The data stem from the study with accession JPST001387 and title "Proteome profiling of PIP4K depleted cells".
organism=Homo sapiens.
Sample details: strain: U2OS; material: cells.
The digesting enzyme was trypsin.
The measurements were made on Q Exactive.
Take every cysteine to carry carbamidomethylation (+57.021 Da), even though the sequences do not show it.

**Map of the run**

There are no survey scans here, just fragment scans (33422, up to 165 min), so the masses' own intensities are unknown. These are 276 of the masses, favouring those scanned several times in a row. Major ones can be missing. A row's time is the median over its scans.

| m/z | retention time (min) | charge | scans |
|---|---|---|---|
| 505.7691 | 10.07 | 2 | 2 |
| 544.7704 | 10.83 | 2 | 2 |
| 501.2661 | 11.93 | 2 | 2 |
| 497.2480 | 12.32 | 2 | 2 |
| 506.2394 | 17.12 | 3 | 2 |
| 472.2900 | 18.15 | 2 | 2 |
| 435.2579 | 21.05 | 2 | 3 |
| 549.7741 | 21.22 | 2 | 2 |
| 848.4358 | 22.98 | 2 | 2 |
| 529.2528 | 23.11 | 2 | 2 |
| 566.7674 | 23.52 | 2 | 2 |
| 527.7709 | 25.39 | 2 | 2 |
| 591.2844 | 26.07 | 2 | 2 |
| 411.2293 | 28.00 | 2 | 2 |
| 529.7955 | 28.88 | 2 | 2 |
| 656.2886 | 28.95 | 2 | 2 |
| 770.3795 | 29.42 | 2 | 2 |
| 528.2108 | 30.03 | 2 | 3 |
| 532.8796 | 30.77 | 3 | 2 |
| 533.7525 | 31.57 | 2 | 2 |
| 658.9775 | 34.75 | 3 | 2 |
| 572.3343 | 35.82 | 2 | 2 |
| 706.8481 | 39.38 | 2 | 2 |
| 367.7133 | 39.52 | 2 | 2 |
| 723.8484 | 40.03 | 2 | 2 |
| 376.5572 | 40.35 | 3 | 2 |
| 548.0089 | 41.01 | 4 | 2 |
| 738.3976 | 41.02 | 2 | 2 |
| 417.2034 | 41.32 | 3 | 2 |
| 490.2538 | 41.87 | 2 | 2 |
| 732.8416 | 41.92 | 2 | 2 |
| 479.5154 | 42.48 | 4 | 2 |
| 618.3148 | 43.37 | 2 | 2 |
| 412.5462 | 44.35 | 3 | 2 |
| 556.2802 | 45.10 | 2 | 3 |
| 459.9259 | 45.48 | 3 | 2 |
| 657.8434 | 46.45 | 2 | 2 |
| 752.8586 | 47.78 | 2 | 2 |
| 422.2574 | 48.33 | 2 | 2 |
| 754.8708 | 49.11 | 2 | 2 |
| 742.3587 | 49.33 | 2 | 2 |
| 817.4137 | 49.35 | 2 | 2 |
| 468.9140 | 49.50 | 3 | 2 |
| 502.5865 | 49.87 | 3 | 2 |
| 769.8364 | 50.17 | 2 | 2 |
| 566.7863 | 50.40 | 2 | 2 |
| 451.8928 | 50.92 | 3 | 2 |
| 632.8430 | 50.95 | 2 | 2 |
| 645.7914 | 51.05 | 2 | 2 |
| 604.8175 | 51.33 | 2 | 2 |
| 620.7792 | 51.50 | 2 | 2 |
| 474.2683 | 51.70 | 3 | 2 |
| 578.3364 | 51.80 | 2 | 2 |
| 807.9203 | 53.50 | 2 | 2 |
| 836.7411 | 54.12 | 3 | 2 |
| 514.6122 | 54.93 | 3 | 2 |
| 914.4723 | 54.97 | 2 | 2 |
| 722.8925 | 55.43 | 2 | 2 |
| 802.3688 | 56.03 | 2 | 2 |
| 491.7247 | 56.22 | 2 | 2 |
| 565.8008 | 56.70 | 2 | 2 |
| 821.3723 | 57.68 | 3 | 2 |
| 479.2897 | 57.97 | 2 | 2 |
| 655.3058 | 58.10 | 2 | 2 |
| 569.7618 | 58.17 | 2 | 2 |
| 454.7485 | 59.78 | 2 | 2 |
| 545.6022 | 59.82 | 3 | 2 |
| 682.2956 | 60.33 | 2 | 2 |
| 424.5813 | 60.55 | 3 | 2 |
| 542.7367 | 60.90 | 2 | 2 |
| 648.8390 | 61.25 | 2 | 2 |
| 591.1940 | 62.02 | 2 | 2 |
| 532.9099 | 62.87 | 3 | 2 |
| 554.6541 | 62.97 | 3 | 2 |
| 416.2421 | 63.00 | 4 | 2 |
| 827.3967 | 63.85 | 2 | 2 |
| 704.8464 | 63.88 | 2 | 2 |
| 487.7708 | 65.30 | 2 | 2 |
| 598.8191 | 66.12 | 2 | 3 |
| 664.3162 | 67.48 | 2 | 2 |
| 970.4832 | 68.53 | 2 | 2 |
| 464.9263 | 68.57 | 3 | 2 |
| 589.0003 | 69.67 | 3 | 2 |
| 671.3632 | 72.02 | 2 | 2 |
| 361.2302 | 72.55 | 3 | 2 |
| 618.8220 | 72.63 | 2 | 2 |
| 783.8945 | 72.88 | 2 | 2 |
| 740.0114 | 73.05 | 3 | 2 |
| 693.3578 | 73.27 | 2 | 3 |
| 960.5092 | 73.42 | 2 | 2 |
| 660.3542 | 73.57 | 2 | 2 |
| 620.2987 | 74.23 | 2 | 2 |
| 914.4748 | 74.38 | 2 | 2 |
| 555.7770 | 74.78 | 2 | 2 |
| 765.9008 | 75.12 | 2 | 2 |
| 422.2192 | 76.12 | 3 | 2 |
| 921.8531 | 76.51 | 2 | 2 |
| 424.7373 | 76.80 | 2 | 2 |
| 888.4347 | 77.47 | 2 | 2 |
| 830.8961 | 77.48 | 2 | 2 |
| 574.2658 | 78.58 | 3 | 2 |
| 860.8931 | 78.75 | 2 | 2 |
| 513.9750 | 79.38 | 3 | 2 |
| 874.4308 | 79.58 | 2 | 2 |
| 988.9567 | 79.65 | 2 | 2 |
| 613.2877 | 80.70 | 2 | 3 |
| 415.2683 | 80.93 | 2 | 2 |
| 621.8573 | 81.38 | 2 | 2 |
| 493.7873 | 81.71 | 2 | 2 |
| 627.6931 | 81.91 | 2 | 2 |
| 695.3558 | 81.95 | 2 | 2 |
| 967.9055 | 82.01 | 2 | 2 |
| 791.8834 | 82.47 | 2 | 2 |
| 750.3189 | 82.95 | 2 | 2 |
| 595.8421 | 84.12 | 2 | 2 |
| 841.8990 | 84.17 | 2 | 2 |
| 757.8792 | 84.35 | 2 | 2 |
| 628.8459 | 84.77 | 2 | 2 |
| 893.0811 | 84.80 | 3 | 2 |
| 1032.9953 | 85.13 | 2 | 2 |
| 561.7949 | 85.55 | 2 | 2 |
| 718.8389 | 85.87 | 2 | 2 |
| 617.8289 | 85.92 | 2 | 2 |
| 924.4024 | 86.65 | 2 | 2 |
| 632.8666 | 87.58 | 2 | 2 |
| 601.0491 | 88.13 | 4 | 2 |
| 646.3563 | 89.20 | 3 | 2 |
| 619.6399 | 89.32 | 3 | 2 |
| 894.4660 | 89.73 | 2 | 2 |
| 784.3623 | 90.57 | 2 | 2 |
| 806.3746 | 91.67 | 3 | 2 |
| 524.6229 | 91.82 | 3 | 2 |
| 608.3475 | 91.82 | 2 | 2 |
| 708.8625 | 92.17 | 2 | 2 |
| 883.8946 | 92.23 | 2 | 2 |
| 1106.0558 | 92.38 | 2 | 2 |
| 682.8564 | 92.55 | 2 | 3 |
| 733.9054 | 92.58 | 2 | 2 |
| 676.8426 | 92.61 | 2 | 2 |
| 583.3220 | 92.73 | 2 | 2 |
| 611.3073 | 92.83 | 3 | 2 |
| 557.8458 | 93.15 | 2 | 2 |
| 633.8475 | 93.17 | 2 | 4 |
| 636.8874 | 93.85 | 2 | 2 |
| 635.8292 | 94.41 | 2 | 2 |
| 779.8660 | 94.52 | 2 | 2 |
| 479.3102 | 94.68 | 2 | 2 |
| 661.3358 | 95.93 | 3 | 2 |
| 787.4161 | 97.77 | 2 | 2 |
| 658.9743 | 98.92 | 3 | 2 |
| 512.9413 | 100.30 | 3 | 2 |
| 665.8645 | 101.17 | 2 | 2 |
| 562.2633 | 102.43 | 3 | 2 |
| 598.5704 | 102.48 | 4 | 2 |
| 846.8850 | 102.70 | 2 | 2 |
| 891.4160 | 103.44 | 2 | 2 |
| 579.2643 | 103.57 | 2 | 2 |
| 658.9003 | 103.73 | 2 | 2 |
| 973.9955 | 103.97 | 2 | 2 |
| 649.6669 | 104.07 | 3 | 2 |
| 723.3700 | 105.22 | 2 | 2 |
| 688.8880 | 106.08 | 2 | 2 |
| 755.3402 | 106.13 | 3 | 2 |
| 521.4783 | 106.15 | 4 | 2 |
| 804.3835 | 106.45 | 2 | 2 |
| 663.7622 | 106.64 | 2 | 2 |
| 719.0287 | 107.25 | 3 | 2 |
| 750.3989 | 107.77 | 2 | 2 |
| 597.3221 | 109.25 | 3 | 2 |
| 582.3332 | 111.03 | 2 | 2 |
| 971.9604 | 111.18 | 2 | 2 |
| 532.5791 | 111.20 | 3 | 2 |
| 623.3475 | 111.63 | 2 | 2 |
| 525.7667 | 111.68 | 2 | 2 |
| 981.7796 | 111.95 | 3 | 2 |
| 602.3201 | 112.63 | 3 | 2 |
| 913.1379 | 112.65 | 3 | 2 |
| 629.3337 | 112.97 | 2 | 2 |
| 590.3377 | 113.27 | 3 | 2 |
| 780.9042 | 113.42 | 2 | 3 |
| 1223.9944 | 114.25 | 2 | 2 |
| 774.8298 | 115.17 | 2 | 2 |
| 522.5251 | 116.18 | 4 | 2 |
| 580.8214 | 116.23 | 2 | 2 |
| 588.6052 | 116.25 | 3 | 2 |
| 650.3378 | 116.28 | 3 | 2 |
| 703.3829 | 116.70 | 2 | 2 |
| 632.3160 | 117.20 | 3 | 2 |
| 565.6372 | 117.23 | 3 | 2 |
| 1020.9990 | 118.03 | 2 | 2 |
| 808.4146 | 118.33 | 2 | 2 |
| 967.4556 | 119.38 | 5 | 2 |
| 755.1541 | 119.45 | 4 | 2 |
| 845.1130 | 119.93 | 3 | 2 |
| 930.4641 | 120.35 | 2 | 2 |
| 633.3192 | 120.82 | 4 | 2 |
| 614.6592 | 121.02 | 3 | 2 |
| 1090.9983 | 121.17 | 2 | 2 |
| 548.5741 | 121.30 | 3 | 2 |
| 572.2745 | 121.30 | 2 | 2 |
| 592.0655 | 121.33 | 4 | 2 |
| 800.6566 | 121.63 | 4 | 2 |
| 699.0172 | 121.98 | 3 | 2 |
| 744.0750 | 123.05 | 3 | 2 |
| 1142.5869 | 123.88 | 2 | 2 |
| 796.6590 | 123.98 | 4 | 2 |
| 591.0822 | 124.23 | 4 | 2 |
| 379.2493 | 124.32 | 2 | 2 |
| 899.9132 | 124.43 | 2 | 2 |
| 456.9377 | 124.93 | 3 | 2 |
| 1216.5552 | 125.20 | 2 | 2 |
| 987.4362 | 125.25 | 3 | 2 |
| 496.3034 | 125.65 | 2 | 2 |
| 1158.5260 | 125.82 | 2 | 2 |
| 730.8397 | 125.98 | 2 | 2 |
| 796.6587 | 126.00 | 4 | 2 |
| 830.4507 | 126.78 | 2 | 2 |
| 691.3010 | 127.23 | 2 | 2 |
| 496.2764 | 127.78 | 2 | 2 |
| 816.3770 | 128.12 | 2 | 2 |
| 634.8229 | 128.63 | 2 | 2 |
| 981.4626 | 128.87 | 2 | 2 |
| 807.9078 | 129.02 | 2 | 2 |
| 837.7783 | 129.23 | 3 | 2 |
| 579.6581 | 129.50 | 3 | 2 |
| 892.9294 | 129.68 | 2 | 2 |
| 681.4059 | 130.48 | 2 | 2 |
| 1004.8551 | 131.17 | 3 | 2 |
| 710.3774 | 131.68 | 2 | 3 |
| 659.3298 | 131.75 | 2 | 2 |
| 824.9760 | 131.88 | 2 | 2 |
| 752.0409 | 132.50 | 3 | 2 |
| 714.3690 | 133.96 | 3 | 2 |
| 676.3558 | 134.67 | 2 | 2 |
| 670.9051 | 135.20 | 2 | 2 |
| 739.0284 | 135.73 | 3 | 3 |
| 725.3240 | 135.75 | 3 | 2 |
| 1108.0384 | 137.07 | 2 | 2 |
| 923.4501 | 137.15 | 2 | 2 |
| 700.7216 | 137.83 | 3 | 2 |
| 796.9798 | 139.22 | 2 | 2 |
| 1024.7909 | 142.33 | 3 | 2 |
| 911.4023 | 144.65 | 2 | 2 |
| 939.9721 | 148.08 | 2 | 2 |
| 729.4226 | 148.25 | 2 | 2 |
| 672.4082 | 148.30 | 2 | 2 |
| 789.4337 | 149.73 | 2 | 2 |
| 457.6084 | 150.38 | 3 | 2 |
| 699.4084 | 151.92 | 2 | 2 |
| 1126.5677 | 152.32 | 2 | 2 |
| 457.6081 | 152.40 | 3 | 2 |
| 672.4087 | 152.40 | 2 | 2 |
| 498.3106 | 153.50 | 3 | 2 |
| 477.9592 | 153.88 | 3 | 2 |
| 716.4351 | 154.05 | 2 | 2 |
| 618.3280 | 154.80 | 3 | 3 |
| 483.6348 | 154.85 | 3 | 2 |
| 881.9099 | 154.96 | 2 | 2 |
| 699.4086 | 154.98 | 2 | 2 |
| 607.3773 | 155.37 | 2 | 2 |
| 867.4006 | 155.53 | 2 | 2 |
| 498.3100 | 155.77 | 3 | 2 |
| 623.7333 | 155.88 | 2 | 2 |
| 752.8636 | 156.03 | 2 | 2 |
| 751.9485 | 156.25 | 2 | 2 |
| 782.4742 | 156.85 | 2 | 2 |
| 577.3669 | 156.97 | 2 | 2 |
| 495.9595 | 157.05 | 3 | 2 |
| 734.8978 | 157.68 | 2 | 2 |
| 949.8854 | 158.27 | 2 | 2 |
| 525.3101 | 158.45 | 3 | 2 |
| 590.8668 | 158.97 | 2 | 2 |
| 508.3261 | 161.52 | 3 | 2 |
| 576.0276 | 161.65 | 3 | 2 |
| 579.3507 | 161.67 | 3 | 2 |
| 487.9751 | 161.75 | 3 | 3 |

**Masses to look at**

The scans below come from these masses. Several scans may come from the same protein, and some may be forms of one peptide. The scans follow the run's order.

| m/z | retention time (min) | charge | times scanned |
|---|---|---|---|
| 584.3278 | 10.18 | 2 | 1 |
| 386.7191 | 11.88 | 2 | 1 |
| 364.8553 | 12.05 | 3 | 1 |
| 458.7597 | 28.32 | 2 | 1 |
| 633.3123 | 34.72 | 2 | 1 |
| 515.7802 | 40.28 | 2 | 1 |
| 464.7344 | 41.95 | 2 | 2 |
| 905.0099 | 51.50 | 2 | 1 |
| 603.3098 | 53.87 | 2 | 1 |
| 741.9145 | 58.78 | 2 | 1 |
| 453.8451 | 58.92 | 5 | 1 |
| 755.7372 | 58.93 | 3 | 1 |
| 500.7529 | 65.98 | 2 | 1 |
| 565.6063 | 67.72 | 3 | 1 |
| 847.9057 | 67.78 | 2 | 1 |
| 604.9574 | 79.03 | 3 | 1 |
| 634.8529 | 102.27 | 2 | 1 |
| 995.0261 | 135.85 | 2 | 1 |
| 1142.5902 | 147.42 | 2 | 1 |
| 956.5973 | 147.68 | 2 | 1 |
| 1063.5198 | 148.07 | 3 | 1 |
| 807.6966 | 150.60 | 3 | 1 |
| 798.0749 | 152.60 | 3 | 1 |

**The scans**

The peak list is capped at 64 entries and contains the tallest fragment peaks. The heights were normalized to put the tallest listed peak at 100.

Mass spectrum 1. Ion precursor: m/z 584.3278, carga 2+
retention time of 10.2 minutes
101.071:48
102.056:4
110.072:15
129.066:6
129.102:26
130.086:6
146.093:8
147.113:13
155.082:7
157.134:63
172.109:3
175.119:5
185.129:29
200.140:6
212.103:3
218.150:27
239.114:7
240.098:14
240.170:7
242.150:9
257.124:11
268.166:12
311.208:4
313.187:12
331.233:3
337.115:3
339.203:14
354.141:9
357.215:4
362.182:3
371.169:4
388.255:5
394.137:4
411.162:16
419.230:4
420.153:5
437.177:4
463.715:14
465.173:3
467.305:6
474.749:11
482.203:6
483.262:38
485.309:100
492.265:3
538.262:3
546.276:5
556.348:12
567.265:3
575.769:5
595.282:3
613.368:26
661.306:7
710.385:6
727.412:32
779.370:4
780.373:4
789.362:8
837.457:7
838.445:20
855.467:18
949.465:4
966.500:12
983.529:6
Candidates, best first:
- ALQQNGAPGIAK (very high, 99%)
Source protein: Very long chain fatty acid elongase 1 (ELOVL1, Q9BW60)
Interpreted peaks:
101.071,Q immonium
129.066,int GA
129.102,y1-H2O+
130.086,y1-NH3+
147.113,y1+
155.082,int PG
157.134,a2+
185.129,b2+
200.140,y2-H2O+
218.150,y2+
242.150,int LQ
257.124,int QQ
268.166,int PGI
313.187,b3+
331.233,y3+
339.203,int APGI
371.169,int QQN
388.255,y4+
485.309,y5+
492.265,y10++
538.262,b5-NH3+
556.348,y6+
595.282,b6-NH3+
613.368,y7+
710.385,y8-NH3+
727.412,y8+
838.445,y9-NH3+
855.467,y9+
966.500,y10-NH3+
983.529,y10+

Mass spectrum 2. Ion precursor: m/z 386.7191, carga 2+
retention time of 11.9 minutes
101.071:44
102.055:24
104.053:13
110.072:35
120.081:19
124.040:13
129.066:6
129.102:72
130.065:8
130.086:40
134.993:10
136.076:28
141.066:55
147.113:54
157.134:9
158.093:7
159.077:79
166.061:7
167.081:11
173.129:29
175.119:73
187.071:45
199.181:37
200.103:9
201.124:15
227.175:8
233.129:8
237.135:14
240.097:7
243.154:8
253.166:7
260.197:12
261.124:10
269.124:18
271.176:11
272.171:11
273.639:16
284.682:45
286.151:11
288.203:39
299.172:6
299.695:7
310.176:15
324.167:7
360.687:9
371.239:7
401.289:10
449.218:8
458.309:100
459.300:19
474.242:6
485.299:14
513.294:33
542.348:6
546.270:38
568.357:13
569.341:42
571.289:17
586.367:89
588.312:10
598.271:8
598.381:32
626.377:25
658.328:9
Candidates, best first:
- GEQGLLR (very high, 98%)
Source protein: Isoform 2 of Tumor protein D52 (TPD52, P55327-2) (or a close relative)
Interpreted peaks:
101.071,Q immonium
102.055,E immonium
158.093,y1-NH3+
159.077,a2+
175.119,y1+
187.071,b2+
271.176,y2-NH3+
288.203,y2+
299.172,int QGL
401.289,y3+
458.309,y4+
569.341,y5-NH3+
586.367,y5+

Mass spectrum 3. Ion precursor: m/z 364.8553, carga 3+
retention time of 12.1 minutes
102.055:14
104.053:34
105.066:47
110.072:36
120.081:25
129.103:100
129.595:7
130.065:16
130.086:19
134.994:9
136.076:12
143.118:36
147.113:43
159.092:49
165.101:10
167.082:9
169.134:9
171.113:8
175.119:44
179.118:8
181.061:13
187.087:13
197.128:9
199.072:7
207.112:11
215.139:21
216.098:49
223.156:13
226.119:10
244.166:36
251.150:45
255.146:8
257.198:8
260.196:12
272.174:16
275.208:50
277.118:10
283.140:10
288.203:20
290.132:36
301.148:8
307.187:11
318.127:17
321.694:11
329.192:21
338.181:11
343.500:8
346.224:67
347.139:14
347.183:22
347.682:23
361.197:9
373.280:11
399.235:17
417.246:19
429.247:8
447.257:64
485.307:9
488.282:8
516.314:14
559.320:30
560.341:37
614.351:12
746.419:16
Candidates, best first:
- SQMWIGDKK (very high, 99%)
Source protein: Beta-galactosidase (lacZ, P00722, Escherichia coli)
Interpreted peaks:
104.053,M immonium
129.103,y1-H2O+
129.595,y2-NH3++
130.086,y1-NH3+
147.113,y1+
159.092,W immonium
199.072,b2-NH3+
216.098,b2+
257.198,y2-H2O+
275.208,y2+
347.139,b3+
429.247,y4-H2O+
447.257,y4+
560.341,y5+
746.419,y6+

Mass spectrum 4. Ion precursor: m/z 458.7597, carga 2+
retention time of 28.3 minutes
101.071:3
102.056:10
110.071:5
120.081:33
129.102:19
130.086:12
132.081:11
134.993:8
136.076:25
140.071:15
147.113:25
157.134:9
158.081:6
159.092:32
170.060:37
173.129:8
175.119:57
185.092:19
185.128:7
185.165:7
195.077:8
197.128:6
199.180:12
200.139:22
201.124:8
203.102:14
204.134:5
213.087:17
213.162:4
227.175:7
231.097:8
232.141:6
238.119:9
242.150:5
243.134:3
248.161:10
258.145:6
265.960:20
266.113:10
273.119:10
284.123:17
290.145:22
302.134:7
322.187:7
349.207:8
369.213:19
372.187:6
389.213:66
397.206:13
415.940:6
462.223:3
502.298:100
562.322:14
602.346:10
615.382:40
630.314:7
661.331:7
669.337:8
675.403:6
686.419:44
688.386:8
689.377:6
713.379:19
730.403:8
Candidates, best first:
- ETALLVDR (very high, 99%)
Source protein: Cleavage stimulation factor subunit 3 (CSTF3, Q12996)
Interpreted peaks:
102.056,a1+
157.134,int AL-CO
175.119,y1+
185.128,int AL
185.165,int LV-CO
199.180,int LL-CO
203.102,a2+
213.087,b2-H2O+
213.162,int LV
227.175,int LL
231.097,b2+
273.119,y2-NH3+
284.123,b3-H2O+
290.145,y2+
302.134,b3+
372.187,y3-NH3+
389.213,y3+
397.206,b4-H2O+
502.298,y4+
615.382,y5+
686.419,y6+

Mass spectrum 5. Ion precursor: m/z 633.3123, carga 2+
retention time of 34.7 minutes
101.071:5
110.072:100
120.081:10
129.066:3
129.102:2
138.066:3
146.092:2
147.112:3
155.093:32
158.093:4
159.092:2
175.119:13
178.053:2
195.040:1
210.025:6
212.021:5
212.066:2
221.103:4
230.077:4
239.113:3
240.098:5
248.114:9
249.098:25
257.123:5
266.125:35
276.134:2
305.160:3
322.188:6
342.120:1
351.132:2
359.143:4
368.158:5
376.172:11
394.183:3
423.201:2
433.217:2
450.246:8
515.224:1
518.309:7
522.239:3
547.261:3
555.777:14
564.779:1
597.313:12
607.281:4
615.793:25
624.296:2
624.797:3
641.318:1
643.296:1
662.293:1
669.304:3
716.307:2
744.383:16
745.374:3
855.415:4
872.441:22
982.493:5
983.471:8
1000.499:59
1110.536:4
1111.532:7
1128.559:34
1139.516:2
Candidates, best first:
- HQQQFFQFR (very high, 99%)
Source protein: Beta-galactosidase (lacZ, P00722, Escherichia coli)
Interpreted peaks:
101.071,Q immonium
110.072,H immonium
120.081,F immonium
158.093,y1-NH3+
175.119,y1+
248.114,b2-H2O+
249.098,b2-NH3+
257.123,int QQ
266.125,b2+
276.134,int QF
305.160,y2-NH3+
322.188,y2+
376.172,b3-H2O+
394.183,b3+
423.201,int QFF
433.217,y3-NH3+
450.246,y3+
522.239,b4+
564.779,y8++
597.313,y4+
624.797,prec-NH3++
641.318,a5+
669.304,b5+
744.383,y5+
855.415,y6-NH3+
872.441,y6+
983.471,y7-NH3+
1000.499,y7+
1111.532,y8-NH3+
1128.559,y8+

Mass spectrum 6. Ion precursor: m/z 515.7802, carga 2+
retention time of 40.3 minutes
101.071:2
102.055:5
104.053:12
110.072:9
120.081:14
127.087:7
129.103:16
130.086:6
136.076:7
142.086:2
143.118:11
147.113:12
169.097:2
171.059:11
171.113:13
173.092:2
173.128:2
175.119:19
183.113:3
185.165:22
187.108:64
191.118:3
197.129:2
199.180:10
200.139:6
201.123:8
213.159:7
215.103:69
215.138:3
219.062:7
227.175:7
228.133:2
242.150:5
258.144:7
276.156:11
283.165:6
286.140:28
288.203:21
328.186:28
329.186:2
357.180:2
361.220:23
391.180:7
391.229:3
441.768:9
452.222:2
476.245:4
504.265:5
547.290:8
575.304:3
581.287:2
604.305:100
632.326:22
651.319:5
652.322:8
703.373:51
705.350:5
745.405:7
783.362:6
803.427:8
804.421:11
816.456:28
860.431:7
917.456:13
Candidates, best first:
- DVLVGADSVR (very high, 99%)
Source protein: Synaptogyrin-2 (SYNGR2, O43760)
Interpreted peaks:
175.119,y1+
185.165,int VL-CO
187.108,a2+
213.159,int VL
215.103,b2+
228.133,int VGA
328.186,b3+
361.220,y3+
476.245,y4+
604.305,y6+
703.373,y7+
816.456,y8+

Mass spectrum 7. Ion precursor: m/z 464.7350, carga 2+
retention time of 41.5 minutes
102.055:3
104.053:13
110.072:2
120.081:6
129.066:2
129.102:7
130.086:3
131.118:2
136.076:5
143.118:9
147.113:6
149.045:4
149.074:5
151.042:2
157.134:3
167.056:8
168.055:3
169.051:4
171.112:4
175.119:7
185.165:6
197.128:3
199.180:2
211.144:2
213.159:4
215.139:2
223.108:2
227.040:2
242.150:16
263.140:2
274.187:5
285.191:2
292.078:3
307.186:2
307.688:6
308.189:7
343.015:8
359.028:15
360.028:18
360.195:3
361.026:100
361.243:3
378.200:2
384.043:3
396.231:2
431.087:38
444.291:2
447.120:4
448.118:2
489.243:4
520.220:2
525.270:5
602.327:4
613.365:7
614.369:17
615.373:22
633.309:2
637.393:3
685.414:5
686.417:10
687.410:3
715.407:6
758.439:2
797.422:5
Candidates, best first:
- MCYLTIK (high, 90%)
Source protein: Coatomer subunit gamma-1 (COPG1, Q9Y678) (or a close relative)
Interpreted peaks:
104.053,M immonium
129.102,y1-H2O+
130.086,y1-NH3+
136.076,Y immonium
147.113,y1+
292.078,b2+
361.243,y3+
637.393,y5+
797.422,y6+

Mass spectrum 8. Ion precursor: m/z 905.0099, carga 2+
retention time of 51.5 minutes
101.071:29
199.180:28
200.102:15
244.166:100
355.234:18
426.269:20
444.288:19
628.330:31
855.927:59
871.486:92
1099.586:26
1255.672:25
Candidates, best first:
- LLQAQGVEVPSKDSLPK (high, 90%)
Source protein: Eukaryotic translation initiation factor 5B (EIF5B, O60841)
Interpreted peaks:
101.071,Q immonium
199.180,a2+
200.102,int QA
244.166,y2+
355.234,b3+
426.269,b4+
444.288,y4+
628.330,int PSKDSL
871.486,y8+
1099.586,y10+
1255.672,y12+

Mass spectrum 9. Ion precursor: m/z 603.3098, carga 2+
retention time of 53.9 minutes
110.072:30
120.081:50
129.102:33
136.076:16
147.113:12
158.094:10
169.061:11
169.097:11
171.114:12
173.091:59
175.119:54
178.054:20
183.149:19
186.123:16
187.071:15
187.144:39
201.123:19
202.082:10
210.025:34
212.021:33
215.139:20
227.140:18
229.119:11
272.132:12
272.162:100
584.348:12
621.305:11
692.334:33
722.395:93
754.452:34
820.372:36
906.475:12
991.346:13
Candidates, best first: no peptide assigned

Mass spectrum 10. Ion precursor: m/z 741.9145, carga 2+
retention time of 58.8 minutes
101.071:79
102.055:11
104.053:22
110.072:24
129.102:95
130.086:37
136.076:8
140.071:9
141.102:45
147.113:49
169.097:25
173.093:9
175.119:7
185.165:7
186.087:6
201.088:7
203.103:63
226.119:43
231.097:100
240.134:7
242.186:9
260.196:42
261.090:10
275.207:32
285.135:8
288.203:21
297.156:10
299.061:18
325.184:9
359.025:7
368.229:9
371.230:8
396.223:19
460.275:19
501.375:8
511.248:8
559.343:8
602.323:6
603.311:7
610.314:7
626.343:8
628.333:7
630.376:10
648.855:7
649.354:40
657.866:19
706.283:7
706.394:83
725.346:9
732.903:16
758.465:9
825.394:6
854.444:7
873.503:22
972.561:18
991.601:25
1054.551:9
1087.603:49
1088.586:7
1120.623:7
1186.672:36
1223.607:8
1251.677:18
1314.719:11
Candidates, best first:
- APQVDVDKAVAELK (very high, 99%)
Source protein: Glycine--tRNA ligase (GARS1, P41250)
Interpreted peaks:
101.071,Q immonium
102.055,E immonium
129.102,y1-H2O+
130.086,y1-NH3+
141.102,a2+
147.113,y1+
169.097,b2+
173.093,int AE-CO
201.088,int AE
226.119,int PQ
242.186,y2-H2O+
260.196,y2+
297.156,b3+
325.184,int PQV
368.229,a4+
371.230,y3-H2O+
396.223,b4+
460.275,y4+
511.248,b5+
559.343,y5+
603.311,b12-H2O++
610.314,b6+
630.376,y6+
648.855,y12-H2O++
649.354,y12-NH3++
657.866,y12++
706.394,y13++
725.346,b7+
732.903,prec-H2O++
758.465,y7+
873.503,y8+
972.561,y9+
1087.603,y10+
1186.672,y11+
1223.607,b12+
1314.719,y12+

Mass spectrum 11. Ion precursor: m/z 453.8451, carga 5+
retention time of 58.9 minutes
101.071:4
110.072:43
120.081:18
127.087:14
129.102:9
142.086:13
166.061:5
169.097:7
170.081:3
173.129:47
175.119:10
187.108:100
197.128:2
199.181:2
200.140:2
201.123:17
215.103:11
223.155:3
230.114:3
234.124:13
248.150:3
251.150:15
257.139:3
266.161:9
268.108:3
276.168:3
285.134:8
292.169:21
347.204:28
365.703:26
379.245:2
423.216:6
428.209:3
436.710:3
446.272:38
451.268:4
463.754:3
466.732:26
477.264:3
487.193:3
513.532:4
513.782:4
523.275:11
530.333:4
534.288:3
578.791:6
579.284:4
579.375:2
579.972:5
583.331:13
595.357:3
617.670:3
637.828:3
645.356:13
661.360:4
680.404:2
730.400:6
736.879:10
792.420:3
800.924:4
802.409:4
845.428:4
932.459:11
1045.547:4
Candidates, best first:
- DVSLLHKPTTQISDFHVATR (very high, 99%)
Source protein: Beta-galactosidase (lacZ, P00722, Escherichia coli)
Interpreted peaks:
101.071,Q immonium
110.072,H immonium
120.081,F immonium
173.129,int SL-CO
175.119,y1+
187.108,a2+
201.123,int SL
215.103,b2+
223.155,int LH-CO
230.114,int TQ
251.150,int LH
257.139,int FH-CO
266.161,int HK
276.168,y2+
285.134,int FH
292.169,y5++
347.204,y3+
365.703,y6++
379.245,int LHK
423.216,y7++
446.272,y4+
451.268,int SLLH
466.732,y8++
487.193,int SDFH
523.275,y9++
534.288,y14+++
578.791,y10-NH3++
579.972,y15+++
583.331,y5+
617.670,y16+++
637.828,y11++
730.400,y6+
736.879,y13++
792.420,y14-NH3++
800.924,y14++
845.428,y7+
932.459,y8+
1045.547,y9+

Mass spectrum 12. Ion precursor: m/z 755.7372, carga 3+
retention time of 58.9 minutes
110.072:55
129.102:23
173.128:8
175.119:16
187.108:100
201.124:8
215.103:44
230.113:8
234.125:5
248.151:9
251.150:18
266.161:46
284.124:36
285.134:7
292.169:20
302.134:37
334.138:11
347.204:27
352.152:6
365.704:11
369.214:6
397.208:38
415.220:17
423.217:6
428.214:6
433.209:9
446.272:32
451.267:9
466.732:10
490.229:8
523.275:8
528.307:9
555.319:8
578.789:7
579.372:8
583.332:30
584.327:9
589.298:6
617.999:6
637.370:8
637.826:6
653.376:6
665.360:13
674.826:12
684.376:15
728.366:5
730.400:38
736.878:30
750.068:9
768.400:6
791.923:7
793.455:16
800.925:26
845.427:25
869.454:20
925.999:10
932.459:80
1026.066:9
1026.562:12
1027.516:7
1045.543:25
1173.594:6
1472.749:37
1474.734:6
The same neutral mass as scan 11, at another charge and at about the same time. Shared peaks include scan 11's y7++, y8+, y8++, y9+, y9++, y11++, y13++ and y14++.
Candidates, best first:
- DVSLLHKPTTQISDFHVATR (very high, 99%)
Source protein: Beta-galactosidase (lacZ, P00722, Escherichia coli)
Interpreted peaks:
110.072,H immonium
173.128,int SL-CO
175.119,y1+
187.108,a2+
201.124,int SL
215.103,b2+
230.113,int TQ
251.150,int LH
266.161,int HK
284.124,b3-H2O+
285.134,int FH
292.169,y5++
302.134,b3+
347.204,y3+
365.704,y6++
397.208,b4-H2O+
415.220,b4+
423.217,y7++
428.214,int PTTQ
446.272,y4+
451.267,int SLLH
466.732,y8++
523.275,y9++
528.307,b5+
578.789,y10-NH3++
583.332,y5+
637.370,a6+
637.826,y11++
665.360,b6+
684.376,y18+++
728.366,y13-NH3++
730.400,y6+
736.878,y13++
750.068,prec-NH3+++
768.400,b14++
791.923,y14-H2O++
793.455,b7+
800.925,y14++
845.427,y7+
869.454,y15++
925.999,y16++
932.459,y8+
1045.543,y9+
1173.594,y10+
1472.749,y13+

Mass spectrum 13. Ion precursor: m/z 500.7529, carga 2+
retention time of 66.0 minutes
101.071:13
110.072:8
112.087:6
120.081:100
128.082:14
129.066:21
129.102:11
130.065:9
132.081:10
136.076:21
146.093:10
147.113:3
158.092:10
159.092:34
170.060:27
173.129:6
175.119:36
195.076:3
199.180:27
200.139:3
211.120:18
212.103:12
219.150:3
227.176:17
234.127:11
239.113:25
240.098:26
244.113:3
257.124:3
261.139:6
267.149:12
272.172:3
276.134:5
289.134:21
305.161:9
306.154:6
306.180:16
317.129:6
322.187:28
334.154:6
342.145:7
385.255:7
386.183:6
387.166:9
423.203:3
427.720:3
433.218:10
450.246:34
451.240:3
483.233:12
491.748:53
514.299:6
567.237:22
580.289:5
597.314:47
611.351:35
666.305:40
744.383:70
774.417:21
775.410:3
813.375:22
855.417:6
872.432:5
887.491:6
Compared with scan 5, the neutral mass is about 265.12 Da lighter. Recurring here: scan 5's y1+, y2+, y3+, y4+ and y5+. Moved by the same mass: scan 5's b4+ to 257.124 (b2+ here).
Candidates, best first:
- QQFFQFR (very high, 99%)
Source protein: Beta-galactosidase (lacZ, P00722, Escherichia coli)
Interpreted peaks:
101.071,a1+
112.087,R-NH3 immonium
120.081,F immonium
158.092,y1-NH3+
175.119,y1+
239.113,b2-H2O+
240.098,b2-NH3+
257.124,b2+
276.134,int QF
305.161,y2-NH3+
322.187,y2+
386.183,b3-H2O+
387.166,b3-NH3+
423.203,int QFF
433.218,y3-NH3+
450.246,y3+
491.748,prec-H2O++
580.289,y4-NH3+
597.314,y4+
744.383,y5+
855.417,y6-NH3+

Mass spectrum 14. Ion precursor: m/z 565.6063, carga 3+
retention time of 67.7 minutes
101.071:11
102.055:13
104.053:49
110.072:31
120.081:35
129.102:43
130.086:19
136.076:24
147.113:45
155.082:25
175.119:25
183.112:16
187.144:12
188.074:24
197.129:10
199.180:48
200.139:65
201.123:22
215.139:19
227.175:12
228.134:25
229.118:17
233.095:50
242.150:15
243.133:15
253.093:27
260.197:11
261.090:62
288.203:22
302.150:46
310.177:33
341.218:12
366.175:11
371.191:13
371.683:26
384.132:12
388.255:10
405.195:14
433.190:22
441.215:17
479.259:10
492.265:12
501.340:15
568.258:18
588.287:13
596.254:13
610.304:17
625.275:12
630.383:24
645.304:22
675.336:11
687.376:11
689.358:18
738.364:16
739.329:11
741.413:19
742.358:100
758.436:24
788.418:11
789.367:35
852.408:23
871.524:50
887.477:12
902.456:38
Candidates, best first:
- LLDHMQNTPGFMYK (very high, 99%)
Source protein: ATP-dependent RNA helicase DDX18 (DDX18, Q9NVP1)
Interpreted peaks:
101.071,Q immonium
104.053,M immonium
110.072,H immonium
120.081,F immonium
129.102,y1-H2O+
130.086,y1-NH3+
136.076,Y immonium
147.113,y1+
199.180,a2+
227.175,b2+
302.150,int PGF
310.177,y2+
366.175,int LDH
371.683,y6++
384.132,int DHM
433.190,int PGFM
441.215,y3+
479.259,b4+
588.287,y4+
596.254,int PGFMY
610.304,b5+
645.304,y5+
738.364,b6+
742.358,y6+
852.408,b7+

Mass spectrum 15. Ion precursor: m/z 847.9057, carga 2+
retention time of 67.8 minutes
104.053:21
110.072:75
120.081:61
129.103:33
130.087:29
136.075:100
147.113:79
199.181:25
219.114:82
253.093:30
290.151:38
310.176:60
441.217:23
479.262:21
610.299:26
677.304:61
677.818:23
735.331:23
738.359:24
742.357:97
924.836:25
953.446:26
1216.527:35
The same neutral mass as scan 14, in a different charge state and at about the same time. Shared peaks include that scan's b4+, b5+, b6+, y1+, y2+, y3+ and y6+.
Candidates, best first:
- LLDHMQNTPGFMYK (very high, 99%)
Source protein: ATP-dependent RNA helicase DDX18 (DDX18, Q9NVP1)
Interpreted peaks:
104.053,M immonium
110.072,H immonium
120.081,F immonium
129.103,y1-H2O+
130.087,y1-NH3+
136.075,Y immonium
147.113,y1+
199.181,a2+
253.093,int DH
310.176,y2+
441.217,y3+
479.262,b4+
610.299,b5+
677.304,y11++
738.359,b6+
742.357,y6+
953.446,b8+

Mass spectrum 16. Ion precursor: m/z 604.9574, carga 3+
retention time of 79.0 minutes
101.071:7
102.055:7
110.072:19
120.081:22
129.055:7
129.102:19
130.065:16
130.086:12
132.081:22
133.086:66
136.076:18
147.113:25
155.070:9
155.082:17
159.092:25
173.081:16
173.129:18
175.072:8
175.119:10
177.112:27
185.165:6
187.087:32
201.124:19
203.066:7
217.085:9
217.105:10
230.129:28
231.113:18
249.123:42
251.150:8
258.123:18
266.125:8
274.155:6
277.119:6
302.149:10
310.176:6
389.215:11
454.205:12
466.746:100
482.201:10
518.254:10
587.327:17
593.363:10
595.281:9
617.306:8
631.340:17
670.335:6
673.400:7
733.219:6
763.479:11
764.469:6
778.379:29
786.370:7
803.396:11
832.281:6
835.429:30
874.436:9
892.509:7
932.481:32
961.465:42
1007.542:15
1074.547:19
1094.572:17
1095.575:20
Candidates, best first:
- AWSEAGHISAWQQWR (very high, 99%)
Source protein: Beta-galactosidase (lacZ, P00722, Escherichia coli)
Interpreted peaks:
101.071,Q immonium
102.055,E immonium
110.072,H immonium
159.092,W immonium
175.119,y1+
230.129,a2+
258.123,b2+
266.125,int AGH
617.306,y4+
670.335,y11++
778.379,y13++
786.370,y5-NH3+
803.396,y5+
874.436,y6+
961.465,y7+
1074.547,y8+

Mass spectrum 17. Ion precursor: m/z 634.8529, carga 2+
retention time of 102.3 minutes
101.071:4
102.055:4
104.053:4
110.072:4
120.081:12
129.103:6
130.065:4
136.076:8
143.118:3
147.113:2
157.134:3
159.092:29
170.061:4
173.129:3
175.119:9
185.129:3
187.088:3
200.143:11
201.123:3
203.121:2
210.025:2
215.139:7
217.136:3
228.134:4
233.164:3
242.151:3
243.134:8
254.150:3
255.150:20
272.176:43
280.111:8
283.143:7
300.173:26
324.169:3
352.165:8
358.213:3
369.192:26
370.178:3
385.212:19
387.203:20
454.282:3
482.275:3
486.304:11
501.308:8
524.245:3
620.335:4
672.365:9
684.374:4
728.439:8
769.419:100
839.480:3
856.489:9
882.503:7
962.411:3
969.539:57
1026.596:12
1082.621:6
Candidates, best first:
- WLSLPGETRPL (very high, 99%)
Source protein: Beta-galactosidase (lacZ, P00722, Escherichia coli)
Interpreted peaks:
102.055,E immonium
159.092,W immonium
173.129,int LS-CO
201.123,int LS
272.176,a2+
300.173,b2+
369.192,b3-H2O+
385.212,y7++
387.203,b3+
482.275,b4-H2O+
486.304,y4+
672.365,y6+
769.419,y7+
882.503,y8+
969.539,y9+
1082.621,y10+

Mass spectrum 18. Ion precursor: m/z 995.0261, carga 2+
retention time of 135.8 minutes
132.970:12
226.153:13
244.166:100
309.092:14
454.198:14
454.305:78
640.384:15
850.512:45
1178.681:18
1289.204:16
Candidates, best first:
- SGPSGPDNVQSLPLWPLPK (high, 90%)
Source protein: Homeobox protein TGIF2LX (TGIF2LX, Q8IUE1)
Interpreted peaks:
226.153,y2-H2O+
244.166,y2+
454.198,int PSGPD
454.305,y4+
640.384,y5+
850.512,y7+
1178.681,y10+

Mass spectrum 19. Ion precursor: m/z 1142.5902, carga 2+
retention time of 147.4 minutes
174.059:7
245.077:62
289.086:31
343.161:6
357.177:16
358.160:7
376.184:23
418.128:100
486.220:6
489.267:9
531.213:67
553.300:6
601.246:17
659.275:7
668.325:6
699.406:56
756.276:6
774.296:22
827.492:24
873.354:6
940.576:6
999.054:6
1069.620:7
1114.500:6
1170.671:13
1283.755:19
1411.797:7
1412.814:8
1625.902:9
Candidates, best first:
- [Acetyl]-MDELQDVQLTEIKPLLNDK (very high, 99%)
Source protein: Protein NDRG3 (NDRG3, Q9UGV2)
Interpreted peaks:
174.059,b1+
245.077,int DE
289.086,b2+
343.161,int QDV
357.177,int LQD
358.160,int DEL
376.184,y3+
418.128,b3+
486.220,int DELQ
489.267,y4+
531.213,b4+
553.300,int PLLND
659.275,b5+
699.406,y6+
756.276,b6-H2O+
774.296,b6+
827.492,y7+
873.354,b7+
940.576,y8+
1069.620,y9+
1114.500,b9+
1170.671,y10+
1283.755,y11+
1411.797,y12+
1625.902,y14+

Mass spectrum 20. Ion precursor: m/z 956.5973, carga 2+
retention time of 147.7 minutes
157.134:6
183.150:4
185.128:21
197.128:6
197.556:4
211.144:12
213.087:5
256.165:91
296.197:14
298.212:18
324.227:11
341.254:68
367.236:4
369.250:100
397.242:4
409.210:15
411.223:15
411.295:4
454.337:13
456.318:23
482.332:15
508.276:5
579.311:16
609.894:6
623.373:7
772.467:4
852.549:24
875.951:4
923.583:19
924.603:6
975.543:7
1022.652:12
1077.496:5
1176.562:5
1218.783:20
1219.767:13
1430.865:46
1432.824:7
Candidates, best first:
- LAAIIPDPVVAPSIVPVLK (very high, 99%)
Source protein: Cleavage stimulation factor subunit 3 (CSTF3, Q12996)
Interpreted peaks:
157.134,a2+
183.150,int IP-CO
185.128,b2+
197.128,int PV
211.144,int IP
213.087,int PD
256.165,b3+
296.197,int PVV
298.212,int AII
324.227,int IIP
341.254,y3-H2O+
369.250,b4+
397.242,int PSIV
409.210,int PDPV
411.223,int DPVV
454.337,a5+
456.318,y4+
482.332,b5+
508.276,int PDPVV
579.311,int PDPVVA
609.894,y12++
772.467,y15++
852.549,y8+
923.583,y9+
1022.652,y10+
1218.783,y12+
1430.865,y14+

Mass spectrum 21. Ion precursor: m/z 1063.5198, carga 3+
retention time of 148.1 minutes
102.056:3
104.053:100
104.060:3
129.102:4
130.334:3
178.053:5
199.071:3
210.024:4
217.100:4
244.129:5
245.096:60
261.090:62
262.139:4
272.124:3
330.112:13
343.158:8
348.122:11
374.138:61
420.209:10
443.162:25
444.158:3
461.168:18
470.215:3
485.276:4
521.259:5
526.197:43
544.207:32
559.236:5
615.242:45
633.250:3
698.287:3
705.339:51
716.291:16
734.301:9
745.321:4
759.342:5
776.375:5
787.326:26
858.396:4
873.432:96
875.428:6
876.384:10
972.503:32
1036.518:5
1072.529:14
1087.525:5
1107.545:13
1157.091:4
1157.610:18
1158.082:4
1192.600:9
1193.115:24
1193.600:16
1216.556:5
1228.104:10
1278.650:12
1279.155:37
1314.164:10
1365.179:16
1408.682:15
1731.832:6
Candidates, best first:
- [Acetyl]-AMESTATAAVAAELVSADKIEDVPAPSTSADK (very high, 99%)
Source protein: Nuclear autoantigenic sperm protein (NASP, P49321)
Interpreted peaks:
102.056,E immonium
104.053,M immonium
129.102,y1-H2O+
217.100,a2+
244.129,y2-H2O+
245.096,b2+
261.090,int ME
262.139,y2+
272.124,int AAE
330.112,int MES-H2O
348.122,int MES
374.138,b3+
420.209,y4+
443.162,b4-H2O+
461.168,b4+
521.259,y5+
544.207,b5-H2O+
559.236,int PSTSAD
615.242,b6-H2O+
633.250,b6+
705.339,y7+
716.291,b7-H2O+
734.301,b7+
759.342,y8-NH3+
776.375,y8+
787.326,b8-H2O+
873.432,y9+
876.384,b9+
972.503,y10+
1036.518,y20++
1087.525,y11+
1107.545,y22++
1157.091,y23++
1192.600,y24++
1216.556,y12+
1278.650,y26++
1314.164,y27++
1731.832,b18+

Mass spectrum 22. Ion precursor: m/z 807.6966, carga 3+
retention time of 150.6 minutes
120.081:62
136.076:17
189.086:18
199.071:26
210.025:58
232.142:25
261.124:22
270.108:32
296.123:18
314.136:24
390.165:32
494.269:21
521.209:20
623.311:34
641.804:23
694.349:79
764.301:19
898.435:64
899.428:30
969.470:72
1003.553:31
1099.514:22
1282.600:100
Candidates, best first:
- DTASPYEMMLPSEAGFAEYVGR (high, 90%)
Source protein: Thiosulfate sulfurtransferase (TST, Q16762)
Interpreted peaks:
120.081,F immonium
136.076,Y immonium
189.086,a2+
199.071,b2-H2O+
232.142,y2+
261.124,int PY
270.108,b3-H2O+
390.165,int PYE
494.269,y4+
623.311,y5+
641.804,y12++
694.349,y6+
764.301,b7+
898.435,y8+
969.470,y9+
1282.600,y12+

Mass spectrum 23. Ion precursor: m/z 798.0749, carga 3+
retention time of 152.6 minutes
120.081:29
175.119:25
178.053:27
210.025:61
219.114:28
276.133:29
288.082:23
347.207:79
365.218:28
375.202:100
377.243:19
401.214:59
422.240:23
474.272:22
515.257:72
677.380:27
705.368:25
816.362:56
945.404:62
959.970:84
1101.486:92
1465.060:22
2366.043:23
Candidates, best first:
- FAGVVPPVAGPWLGVEWDNPER (high, 90%)
Source protein: Tubulin-specific chaperone E (TBCE, Q15813)
Interpreted peaks:
120.081,F immonium
175.119,y1+
219.114,b2+
276.133,b3+
347.207,a4+
365.218,int PPVA
375.202,b4+
401.214,y3+
422.240,int PPVAG
474.272,b5+
515.257,y4+
816.362,y6+
945.404,y7+
959.970,y17++
1101.486,y9+

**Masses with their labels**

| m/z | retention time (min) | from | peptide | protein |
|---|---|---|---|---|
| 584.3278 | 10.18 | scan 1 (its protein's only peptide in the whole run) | ALQQNGAPGIAK | ELOVL1 (rests on one peptide) |
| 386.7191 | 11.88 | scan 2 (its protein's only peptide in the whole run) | GEQGLLR | TPD52 (or a close relative) (rests on one peptide) |
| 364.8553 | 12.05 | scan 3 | SQMWIGDKK | lacZ |
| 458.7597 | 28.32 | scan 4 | ETALLVDR | CSTF3 |
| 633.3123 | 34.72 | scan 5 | HQQQFFQFR | lacZ |
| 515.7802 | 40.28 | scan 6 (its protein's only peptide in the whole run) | DVLVGADSVR | SYNGR2 (rests on one peptide) |
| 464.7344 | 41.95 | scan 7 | MCYLTIK | COPG1 (or a close relative) |
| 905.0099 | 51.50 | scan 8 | LLQAQGVEVPSKDSLPK | EIF5B |
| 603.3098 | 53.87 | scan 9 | unlabelled | - |
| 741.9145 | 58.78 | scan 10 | APQVDVDKAVAELK | GARS1 |
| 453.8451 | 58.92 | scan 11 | DVSLLHKPTTQISDFHVATR | lacZ |
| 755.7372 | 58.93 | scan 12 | DVSLLHKPTTQISDFHVATR | lacZ |
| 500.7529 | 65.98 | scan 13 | QQFFQFR | lacZ |
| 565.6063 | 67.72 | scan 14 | LLDHMQNTPGFMYK | DDX18 |
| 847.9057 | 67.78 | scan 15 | LLDHMQNTPGFMYK | DDX18 |
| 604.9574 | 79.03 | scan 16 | AWSEAGHISAWQQWR | lacZ |
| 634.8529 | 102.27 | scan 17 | WLSLPGETRPL | lacZ |
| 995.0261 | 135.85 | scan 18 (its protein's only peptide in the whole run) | SGPSGPDNVQSLPLWPLPK | TGIF2LX (rests on one peptide) |
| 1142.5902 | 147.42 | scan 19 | [Acetyl]-MDELQDVQLTEIKPLLNDK | NDRG3 |
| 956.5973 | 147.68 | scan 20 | LAAIIPDPVVAPSIVPVLK | CSTF3 |
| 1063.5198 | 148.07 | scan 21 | [Acetyl]-AMESTATAAVAAELVSADKIEDVPAPSTSADK | NASP |
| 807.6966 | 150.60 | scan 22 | DTASPYEMMLPSEAGFAEYVGR | TST |
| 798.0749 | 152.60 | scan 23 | FAGVVPPVAGPWLGVEWDNPER | TBCE |

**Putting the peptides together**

- Scans 3, 5, 11, 12, 13, 16 and 17: 6 peptides of Beta-galactosidase (lacZ, P00722, Escherichia coli). These scans cover residues 212-231, 524-534, 623-631, 708-722 and 767-775 of its 1024 residues.
- Scans 4 and 20: 2 peptides of Cleavage stimulation factor subunit 3 (CSTF3, Q12996). These scans cover residues 520-527 and 554-572 of its 717 residues.